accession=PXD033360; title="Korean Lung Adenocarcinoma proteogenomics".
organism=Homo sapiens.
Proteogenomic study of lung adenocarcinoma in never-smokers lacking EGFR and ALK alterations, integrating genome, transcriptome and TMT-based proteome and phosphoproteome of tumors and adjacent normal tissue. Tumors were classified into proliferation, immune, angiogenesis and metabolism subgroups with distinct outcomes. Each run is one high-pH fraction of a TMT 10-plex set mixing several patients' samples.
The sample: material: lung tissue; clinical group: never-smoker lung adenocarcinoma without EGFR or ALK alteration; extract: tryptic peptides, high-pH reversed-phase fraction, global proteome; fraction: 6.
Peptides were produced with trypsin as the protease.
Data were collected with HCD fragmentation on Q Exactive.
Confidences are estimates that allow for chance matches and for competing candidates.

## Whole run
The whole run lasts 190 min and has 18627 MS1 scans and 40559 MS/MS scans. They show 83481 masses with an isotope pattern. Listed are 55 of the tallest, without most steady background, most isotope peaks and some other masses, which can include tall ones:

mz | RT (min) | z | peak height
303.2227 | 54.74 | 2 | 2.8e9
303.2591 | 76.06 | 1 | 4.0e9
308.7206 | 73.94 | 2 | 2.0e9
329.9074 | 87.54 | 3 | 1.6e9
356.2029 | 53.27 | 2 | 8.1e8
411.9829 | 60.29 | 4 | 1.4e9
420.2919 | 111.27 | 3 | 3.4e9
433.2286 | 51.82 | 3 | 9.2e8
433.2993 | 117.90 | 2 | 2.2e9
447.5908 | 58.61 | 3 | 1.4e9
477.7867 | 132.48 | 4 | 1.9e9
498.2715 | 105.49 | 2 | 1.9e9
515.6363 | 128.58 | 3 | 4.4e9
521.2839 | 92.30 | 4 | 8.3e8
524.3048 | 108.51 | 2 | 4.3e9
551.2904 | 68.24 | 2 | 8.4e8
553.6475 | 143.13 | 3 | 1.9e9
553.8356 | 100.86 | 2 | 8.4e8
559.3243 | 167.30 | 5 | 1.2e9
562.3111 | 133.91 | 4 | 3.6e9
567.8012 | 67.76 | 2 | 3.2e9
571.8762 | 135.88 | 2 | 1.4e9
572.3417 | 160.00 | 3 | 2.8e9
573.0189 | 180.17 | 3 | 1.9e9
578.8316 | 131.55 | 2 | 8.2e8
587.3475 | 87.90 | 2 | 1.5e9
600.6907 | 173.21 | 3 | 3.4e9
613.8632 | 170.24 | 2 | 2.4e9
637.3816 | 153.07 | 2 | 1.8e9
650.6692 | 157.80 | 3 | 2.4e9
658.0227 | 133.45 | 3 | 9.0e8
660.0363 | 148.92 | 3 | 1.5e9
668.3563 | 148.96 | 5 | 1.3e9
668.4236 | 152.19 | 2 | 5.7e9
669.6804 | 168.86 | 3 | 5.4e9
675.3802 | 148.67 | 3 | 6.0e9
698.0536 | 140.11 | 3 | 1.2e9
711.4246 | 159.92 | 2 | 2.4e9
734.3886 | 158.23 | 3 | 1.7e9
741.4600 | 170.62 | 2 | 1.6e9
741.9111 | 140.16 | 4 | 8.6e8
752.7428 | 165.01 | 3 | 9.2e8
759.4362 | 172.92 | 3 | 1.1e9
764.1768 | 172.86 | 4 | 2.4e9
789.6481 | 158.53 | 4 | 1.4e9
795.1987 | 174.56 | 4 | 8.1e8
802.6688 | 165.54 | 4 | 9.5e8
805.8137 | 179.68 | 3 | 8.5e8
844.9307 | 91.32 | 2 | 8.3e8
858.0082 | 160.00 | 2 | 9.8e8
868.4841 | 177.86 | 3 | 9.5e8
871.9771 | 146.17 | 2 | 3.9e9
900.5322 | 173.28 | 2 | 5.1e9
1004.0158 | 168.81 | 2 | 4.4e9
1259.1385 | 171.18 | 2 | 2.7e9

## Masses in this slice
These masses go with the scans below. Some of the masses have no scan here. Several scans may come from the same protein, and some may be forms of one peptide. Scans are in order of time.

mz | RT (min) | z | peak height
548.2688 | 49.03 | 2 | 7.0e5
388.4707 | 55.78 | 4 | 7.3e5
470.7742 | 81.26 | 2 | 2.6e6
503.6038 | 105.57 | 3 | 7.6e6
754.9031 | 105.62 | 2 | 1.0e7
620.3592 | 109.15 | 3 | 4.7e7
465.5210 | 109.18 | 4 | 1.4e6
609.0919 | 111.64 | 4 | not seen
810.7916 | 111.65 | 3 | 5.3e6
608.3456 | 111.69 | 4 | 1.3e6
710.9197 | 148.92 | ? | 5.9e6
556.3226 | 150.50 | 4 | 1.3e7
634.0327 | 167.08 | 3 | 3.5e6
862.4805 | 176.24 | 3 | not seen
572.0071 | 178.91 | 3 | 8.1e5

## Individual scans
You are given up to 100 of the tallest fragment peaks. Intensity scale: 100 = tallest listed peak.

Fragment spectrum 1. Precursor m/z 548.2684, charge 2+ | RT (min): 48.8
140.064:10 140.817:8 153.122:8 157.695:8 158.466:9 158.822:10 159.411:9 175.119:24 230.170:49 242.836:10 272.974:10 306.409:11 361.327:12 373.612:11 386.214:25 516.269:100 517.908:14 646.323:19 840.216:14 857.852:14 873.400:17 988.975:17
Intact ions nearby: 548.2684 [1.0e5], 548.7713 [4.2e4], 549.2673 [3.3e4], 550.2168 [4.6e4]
Peptide: no peptide assigned

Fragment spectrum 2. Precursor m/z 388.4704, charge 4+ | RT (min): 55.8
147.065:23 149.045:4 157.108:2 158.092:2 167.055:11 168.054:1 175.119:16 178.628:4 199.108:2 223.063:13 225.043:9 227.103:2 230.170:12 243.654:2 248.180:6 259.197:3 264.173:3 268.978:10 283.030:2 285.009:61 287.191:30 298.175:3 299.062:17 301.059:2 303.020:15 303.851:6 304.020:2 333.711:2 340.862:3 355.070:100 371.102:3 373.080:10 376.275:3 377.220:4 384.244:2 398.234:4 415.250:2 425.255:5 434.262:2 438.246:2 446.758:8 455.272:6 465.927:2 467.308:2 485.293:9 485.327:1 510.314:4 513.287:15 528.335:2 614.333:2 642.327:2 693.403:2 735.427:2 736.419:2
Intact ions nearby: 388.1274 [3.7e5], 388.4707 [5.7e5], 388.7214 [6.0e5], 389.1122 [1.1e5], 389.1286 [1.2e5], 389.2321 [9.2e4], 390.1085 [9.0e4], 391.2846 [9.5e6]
Peptide: (+229.16)-GPEEPERPVRR 99%
Interpreted peaks: y1-H2O at 157.108, y1-NH3 at 158.092, y1 at 175.119, intact tag at 230.170, a1 at 259.197, y4++ at 264.173, b1 at 287.191, y7+++ at 303.851, y5-NH3++ at 333.711, b2 at 384.244, y6-NH3++ at 398.234, y7-NH3++ at 446.758, y7++ at 455.272, a3 at 485.293, y4-NH3 at 510.314, b3 at 513.287, a4 at 614.333, b4 at 642.327, int(PERPVR) at 735.427

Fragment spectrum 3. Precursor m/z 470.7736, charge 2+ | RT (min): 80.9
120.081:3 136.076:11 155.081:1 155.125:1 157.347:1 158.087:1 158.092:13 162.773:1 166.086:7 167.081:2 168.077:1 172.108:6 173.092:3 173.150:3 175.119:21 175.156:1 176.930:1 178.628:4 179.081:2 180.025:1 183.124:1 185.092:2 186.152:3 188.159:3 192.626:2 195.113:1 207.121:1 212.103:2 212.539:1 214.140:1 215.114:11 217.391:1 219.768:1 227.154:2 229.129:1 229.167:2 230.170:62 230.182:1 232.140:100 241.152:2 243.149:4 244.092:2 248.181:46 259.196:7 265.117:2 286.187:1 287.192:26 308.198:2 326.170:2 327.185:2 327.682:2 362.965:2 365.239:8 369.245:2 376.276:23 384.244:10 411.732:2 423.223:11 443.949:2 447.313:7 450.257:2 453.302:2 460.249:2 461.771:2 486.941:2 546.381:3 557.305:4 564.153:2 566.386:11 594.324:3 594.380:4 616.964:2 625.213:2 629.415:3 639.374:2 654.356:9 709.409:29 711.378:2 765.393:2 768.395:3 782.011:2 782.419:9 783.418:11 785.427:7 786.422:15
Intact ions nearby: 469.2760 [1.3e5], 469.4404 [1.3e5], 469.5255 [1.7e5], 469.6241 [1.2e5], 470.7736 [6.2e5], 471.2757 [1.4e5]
Peptide: (+229.16)-GPPLDGR 99%
Interpreted peaks: y1-NH3 at 158.092, y1 at 175.119, int(PP) at 195.113, y2-NH3 at 215.114, intact tag at 230.170, y2 at 232.140, a1 at 259.196, b1 at 287.192, int(PPL) at 308.198, int(PLD) at 326.170, y6++ at 327.682, b2 at 384.244, int(PPLD) at 423.223, a3 at 453.302, y4 at 460.249, parent-H2O++ at 461.771, y5 at 557.305, a4 at 566.386, b4 at 594.380, y6 at 654.356, b5 at 709.409

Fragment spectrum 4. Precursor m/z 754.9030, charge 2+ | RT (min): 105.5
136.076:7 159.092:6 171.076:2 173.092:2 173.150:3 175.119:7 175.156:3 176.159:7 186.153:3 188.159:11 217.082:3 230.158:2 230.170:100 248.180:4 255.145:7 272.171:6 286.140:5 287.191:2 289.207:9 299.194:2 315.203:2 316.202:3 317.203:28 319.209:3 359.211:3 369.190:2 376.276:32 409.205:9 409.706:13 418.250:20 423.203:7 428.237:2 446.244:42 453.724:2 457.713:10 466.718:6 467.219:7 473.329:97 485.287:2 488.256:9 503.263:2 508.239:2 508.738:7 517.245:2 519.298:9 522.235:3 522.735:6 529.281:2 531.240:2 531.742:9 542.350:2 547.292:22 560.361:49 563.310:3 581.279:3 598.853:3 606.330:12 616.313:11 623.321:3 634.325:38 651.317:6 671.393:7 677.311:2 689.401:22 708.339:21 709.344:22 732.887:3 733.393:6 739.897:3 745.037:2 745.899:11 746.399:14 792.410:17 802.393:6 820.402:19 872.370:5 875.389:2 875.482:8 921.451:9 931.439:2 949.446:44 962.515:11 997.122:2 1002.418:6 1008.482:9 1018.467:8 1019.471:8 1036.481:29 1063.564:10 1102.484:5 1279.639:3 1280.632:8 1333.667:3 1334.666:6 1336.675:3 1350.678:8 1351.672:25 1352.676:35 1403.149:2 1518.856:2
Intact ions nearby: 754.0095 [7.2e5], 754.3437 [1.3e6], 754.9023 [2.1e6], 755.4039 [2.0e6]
Peptide: (+229.16)-SETSWESPK(+229.16) 99%
Interpreted peaks: imm(W) at 159.092, int(ES) at 217.082, intact tag at 230.170, a1 at 289.207, b1 at 317.203, y1 at 376.276, a2 at 418.250, b2-H2O at 428.237, b2 at 446.244, y2 at 473.329, a3 at 519.298, b3-H2O at 529.281, y3-H2O at 542.350, b3 at 547.292, y3 at 560.361, a4 at 606.330, b4-H2O at 616.313, b4 at 634.325, y4-H2O at 671.393, y4 at 689.401, parent-H2O++ at 745.899, parent-H2O++ M+1 at 746.399, a5 at 792.410, b5-H2O at 802.393, b5 at 820.402, y5 at 875.482, a6 at 921.451, b6-H2O at 931.439, b6 at 949.446, y6 at 962.515, a7 at 1008.482, b7-H2O at 1018.467, b7-H2O M+1 at 1019.471, b7 at 1036.481, y7 at 1063.564

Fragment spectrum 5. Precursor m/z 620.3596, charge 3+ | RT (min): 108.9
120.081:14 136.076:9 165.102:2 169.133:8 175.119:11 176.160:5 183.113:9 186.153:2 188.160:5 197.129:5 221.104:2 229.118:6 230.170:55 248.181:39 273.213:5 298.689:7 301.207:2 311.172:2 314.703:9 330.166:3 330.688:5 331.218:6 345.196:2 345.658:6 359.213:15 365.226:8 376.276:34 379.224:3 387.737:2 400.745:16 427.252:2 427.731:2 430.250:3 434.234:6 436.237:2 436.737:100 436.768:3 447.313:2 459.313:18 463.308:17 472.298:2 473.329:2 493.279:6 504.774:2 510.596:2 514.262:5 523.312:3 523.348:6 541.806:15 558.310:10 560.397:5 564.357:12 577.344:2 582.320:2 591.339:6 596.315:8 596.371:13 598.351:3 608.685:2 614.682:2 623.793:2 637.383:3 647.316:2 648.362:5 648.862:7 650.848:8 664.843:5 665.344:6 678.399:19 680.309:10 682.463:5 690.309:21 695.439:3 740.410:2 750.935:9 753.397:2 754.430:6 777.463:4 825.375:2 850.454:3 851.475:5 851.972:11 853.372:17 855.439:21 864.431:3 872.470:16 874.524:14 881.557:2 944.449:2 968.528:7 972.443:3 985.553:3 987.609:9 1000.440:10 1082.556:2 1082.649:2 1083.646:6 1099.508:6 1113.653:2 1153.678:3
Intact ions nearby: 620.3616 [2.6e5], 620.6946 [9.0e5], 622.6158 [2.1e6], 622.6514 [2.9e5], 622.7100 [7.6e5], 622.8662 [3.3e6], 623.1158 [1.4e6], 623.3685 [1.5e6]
Peptide: (+229.16)-EIREDLPVNTSK(+229.16) 99%
Interpreted peaks: int(PV-CO) at 169.133, int(PV) at 197.129, int(DL) at 229.118, intact tag at 230.170, int(PVN) at 311.172, b3++ at 314.703, a1 at 331.218, b1 at 359.213, y1 at 376.276, b4++ at 379.224, b5-H2O++ at 427.731, b5++ at 436.737, y2 at 463.308, b2 at 472.298, b6++ at 493.279, int(IRED) at 514.262, b7++ at 541.806, y3 at 564.357, b8++ at 591.339, parent-NH3+++ at 614.682, b9++ at 648.362, b9++ M+1 at 648.862, y4 at 678.399, b4-NH3 at 740.410, y11++ at 750.935, y5 at 777.463, b5-NH3 at 855.439, b5 at 872.470, y6 at 874.524, b6-NH3 at 968.528, b6 at 985.553, y7 at 987.609

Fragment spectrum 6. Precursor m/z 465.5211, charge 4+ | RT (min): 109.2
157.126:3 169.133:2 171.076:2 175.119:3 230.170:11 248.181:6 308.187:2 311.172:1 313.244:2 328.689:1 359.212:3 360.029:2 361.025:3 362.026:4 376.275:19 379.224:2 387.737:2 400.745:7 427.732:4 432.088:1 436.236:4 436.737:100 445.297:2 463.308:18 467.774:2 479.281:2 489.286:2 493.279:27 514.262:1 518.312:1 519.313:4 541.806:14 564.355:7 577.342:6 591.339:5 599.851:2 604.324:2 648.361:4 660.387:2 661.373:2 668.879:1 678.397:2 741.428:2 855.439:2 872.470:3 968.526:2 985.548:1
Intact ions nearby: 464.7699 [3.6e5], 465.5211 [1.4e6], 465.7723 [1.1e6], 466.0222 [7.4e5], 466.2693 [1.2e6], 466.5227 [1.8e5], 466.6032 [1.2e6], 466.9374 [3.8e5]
Same neutral mass as scan 5, at another charge and at about the same time. Recurring here: that scan's b6++, b7++, b8++, b9++, y1, y2, y3 and y4.
Peptide: (+229.16)-EIREDLPVNTSK(+229.16) 99%
Interpreted peaks: intact tag at 230.170, int(PVN) at 311.172, b1 at 359.212, y1 at 376.275, b4++ at 379.224, b5-H2O++ at 427.732, b5++ at 436.737, y2-H2O at 445.297, y2 at 463.308, b6++ at 493.279, int(IRED) at 514.262, b7++ at 541.806, y3 at 564.355, b8++ at 591.339, b9++ at 648.361, y4-H2O at 660.387, y4-NH3 at 661.373, y4 at 678.397, b5-NH3 at 855.439, b5 at 872.470, b6-NH3 at 968.526, b6 at 985.548

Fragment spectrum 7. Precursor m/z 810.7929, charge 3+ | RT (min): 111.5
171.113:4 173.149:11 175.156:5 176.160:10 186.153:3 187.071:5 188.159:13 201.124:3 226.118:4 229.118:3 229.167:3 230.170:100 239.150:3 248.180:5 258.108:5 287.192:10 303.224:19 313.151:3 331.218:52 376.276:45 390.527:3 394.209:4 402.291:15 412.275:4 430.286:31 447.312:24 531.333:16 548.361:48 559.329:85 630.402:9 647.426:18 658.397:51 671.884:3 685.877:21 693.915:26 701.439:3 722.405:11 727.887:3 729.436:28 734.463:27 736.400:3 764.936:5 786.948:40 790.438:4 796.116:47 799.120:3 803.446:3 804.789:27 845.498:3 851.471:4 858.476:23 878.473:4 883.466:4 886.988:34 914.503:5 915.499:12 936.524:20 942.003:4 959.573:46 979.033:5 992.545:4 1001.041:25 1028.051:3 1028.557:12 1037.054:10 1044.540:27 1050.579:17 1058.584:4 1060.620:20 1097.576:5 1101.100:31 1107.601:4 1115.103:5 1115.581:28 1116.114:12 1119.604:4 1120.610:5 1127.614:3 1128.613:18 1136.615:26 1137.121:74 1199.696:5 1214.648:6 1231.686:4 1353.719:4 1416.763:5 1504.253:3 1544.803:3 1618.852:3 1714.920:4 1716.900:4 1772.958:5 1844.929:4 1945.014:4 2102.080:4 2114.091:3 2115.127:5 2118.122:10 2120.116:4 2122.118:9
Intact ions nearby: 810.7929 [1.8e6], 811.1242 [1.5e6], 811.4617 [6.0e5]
Peptide: (+229.16)-TVEVAEGEAVRTPQSVTAK(+229.16) 99%
Interpreted peaks: int(VA) at 171.113, int(EG) at 187.071, int(VT) at 201.124, int(PQ) at 226.118, int(VE) at 229.118, intact tag at 230.170, int(AEG) at 258.108, a1 at 303.224, int(PQS) at 313.151, b1 at 331.218, y1 at 376.276, a2 at 402.291, b2-H2O at 412.275, b2 at 430.286, y2 at 447.312, a3 at 531.333, y3 at 548.361, b3 at 559.329, y4-NH3 at 630.402, y4 at 647.426, b4 at 658.397, b11++ at 685.877, y11++ at 693.915, a5 at 701.439, b12-NH3++ at 727.887, b5 at 729.436, y5 at 734.463, b12++ at 736.400, y13++ at 786.948, parent-H2O+++ at 804.789, y6-NH3 at 845.498, y14++ at 851.471, b6 at 858.476, y15-NH3++ at 878.473, b15-H2O++ at 883.466, y15++ at 886.988, b7 at 915.499, y16++ at 936.524, b16++ at 942.003, y7 at 959.573, y17++ at 1001.041, b18++ at 1028.051, b8 at 1044.540, y18++ at 1050.579, y8 at 1060.620, b9-H2O at 1097.576, b9 at 1115.581, y9-NH3 at 1199.696, b10 at 1214.648, b11-NH3 at 1353.719, y15 at 1772.958

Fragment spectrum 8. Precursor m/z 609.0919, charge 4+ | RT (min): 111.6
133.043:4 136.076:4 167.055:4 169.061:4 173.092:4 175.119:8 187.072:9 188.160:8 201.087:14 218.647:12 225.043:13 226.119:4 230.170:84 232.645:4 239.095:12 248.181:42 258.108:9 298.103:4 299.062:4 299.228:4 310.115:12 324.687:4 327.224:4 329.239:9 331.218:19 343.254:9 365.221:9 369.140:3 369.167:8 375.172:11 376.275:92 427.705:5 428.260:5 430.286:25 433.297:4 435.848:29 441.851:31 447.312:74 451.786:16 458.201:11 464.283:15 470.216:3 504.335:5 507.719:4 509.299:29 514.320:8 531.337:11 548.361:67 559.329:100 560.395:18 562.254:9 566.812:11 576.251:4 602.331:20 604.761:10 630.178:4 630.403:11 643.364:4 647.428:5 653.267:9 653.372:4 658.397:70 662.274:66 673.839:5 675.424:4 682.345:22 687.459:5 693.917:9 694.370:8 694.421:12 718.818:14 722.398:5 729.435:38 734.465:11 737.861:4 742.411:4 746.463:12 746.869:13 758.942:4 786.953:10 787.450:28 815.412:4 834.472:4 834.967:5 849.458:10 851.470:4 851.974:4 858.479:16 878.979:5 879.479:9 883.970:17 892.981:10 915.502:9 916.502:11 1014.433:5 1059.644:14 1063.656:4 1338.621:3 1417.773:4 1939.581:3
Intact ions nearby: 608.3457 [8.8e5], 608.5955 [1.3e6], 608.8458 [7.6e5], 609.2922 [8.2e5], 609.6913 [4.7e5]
Peptide: (+229.16)-TVEVAEGEAVRTPQ(+0.98)SVTAK(+229.16) at M+2 80%; else (+229.16)-TVEVAEGEAVRTPQSVTAK(+229.16) at M+3 5%
A deamidated peptide is hard to tell from a heavier isotope of the unmodified one.
Interpreted peaks, assuming the first: int(EG-H2O) at 169.061, int(TA) at 173.092, int(EG) at 187.072, int(AE) at 201.087, intact tag at 230.170, int(AEG) at 258.108, b1 at 331.218, y1 at 376.275, int(AVRT) at 428.260, b2 at 430.286, y2 at 447.312, a3 at 531.337, y3 at 548.361, b3 at 559.329, y4-NH3 at 630.403, y4 at 647.428, b4 at 658.397, y11++ at 694.421, b5 at 729.435, y5 at 734.465, y12++ at 758.942, y13++ at 787.450, b14++ at 849.458, y14++ at 851.974, b6 at 858.479, y15-NH3++ at 878.979, y15-NH3++ M+1 at 879.479, b15-H2O++ at 883.970, b15++ at 892.981, b7 at 915.502, b7 M+1 at 916.502

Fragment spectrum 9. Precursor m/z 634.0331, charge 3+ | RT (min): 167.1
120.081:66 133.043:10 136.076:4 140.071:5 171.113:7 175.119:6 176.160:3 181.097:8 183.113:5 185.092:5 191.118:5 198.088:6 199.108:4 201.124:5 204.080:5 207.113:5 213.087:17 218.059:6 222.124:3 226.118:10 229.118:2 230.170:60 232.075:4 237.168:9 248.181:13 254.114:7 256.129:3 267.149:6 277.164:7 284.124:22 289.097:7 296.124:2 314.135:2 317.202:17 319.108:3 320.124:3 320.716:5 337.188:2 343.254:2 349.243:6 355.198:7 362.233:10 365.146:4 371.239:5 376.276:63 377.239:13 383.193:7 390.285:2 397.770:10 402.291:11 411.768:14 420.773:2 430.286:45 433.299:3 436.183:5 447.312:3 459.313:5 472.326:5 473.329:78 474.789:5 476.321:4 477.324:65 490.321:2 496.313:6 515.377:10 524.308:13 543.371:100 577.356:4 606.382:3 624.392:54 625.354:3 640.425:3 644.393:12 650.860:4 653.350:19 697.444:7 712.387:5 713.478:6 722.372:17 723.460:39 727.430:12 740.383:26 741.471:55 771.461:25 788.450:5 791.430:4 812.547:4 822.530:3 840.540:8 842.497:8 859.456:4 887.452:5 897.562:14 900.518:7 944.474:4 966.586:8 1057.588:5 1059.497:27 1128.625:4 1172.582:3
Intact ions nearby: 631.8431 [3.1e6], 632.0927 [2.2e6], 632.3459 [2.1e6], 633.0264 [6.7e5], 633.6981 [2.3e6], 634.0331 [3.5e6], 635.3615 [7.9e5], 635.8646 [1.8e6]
Peptide: (+229.16)-SILPTVGC(+57.02)AFFTK(+229.16) at M+1 99%
Interpreted peaks: imm(F) at 120.081, imm(C(cam)) at 133.043, int(PT-CO) at 171.113, int(PT-H2O) at 181.097, int(TV-H2O) at 183.113, int(PT) at 199.108, int(TV) at 201.124, int(C(+57.02)A-CO) at 204.080, int(GC(+57.02)) at 218.059, intact tag at 230.170, int(C(+57.02)A) at 232.075, int(GC(+57.02)A) at 289.097, b1 at 317.202, int(PTVG) at 355.198, y1 at 376.276, a2 at 402.291, b2 at 430.286, y2-H2O at 459.313, y2 at 477.324, a3 at 515.377, b3 at 543.371, y3-H2O at 606.382, y3 at 624.392, b4 at 640.425, a5 at 713.478, b5-H2O at 723.460, b5 at 741.471, y4 at 771.461, a6 at 812.547, b6-H2O at 822.530, b6 at 840.540, y5 at 842.497, b7 at 897.562, b8 at 1057.588, b9 at 1128.625

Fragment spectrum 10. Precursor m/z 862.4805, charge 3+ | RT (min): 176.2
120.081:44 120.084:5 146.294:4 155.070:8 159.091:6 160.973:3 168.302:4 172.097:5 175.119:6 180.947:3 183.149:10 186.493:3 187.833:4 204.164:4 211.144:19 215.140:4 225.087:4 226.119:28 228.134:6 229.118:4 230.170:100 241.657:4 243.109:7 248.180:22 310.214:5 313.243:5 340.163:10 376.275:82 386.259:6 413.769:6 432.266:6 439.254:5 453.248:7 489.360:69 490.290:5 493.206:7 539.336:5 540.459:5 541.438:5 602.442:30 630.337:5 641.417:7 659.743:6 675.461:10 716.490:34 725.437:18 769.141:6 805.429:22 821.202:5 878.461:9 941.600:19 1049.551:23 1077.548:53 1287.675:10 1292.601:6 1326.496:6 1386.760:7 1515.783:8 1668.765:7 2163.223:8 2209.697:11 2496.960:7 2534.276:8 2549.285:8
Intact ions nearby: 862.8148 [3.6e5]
Peptide: unidentified

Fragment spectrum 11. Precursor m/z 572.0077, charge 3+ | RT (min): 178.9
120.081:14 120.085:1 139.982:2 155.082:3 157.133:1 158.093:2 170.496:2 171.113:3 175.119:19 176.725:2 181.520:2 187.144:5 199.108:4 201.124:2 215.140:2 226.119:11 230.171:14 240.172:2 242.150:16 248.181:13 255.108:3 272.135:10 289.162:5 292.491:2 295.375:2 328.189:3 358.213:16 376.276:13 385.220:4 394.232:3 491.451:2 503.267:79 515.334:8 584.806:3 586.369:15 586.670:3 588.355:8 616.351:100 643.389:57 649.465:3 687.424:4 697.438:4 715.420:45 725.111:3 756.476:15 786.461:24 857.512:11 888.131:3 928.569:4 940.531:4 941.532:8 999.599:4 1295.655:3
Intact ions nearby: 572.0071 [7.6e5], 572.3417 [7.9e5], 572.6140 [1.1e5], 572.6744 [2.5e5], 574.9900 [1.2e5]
Peptide: (+229.16)-SAN(+0.98)LVAATLGAILNR 95%
Interpreted peaks: y1-NH3 at 158.093, int(VA) at 171.113, y1 at 175.119, int(TL-CO) at 187.144, int(TL) at 215.140, intact tag at 230.171, int(VAA) at 242.150, y2-NH3 at 272.135, y2 at 289.162, int(N(+0.98)LV) at 328.189, y3-NH3 at 385.220, b3 at 503.267, y4 at 515.334, y5 at 586.369, a4 at 588.355, b4 at 616.351, y6 at 643.389, a5 at 687.424, b5 at 715.420, y7 at 756.476, b6 at 786.461, parent++ at 857.512, y9 at 928.569, b8-H2O at 940.531, y10 at 999.599

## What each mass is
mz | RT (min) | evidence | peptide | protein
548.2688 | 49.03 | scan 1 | unassigned | -
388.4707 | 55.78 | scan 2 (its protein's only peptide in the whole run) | (+229.16)-GPEEPERPVRR | TASOR (rests on one peptide)
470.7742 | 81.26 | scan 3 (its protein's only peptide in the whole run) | (+229.16)-GPPLDGR | CSTF2 (rests on one peptide)
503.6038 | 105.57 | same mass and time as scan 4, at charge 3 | (+229.16)-SETSWESPK(+229.16) | MTDH
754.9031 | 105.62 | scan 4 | (+229.16)-SETSWESPK(+229.16) | MTDH
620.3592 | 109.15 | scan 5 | (+229.16)-EIREDLPVNTSK(+229.16) | MTDH
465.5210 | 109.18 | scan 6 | (+229.16)-EIREDLPVNTSK(+229.16) | MTDH
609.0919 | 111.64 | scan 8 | (+229.16)-TVEVAEGEAVRTPQ(+0.98)SVTAK(+229.16) at M+2 (uncertain) | MTDH
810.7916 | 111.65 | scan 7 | (+229.16)-TVEVAEGEAVRTPQSVTAK(+229.16) | MTDH
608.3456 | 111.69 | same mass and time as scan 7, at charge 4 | (+229.16)-TVEVAEGEAVRTPQSVTAK(+229.16) | MTDH
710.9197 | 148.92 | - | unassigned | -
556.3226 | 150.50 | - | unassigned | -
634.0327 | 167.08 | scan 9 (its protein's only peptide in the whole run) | (+229.16)-SILPTVGC(+57.02)AFFTK(+229.16) at M+1 | RAB17 (rests on one peptide)
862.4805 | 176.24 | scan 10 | unassigned | -
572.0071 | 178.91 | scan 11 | (+229.16)-SAN(+0.98)LVAATLGAILNR | HK1

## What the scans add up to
- Scans 4, 5, 6, 7 and 8: 3 peptides of Protein LYRIC (MTDH, Q86UE4). These scans cover residues 132-150, 468-479 and 562-570 of its 582 residues.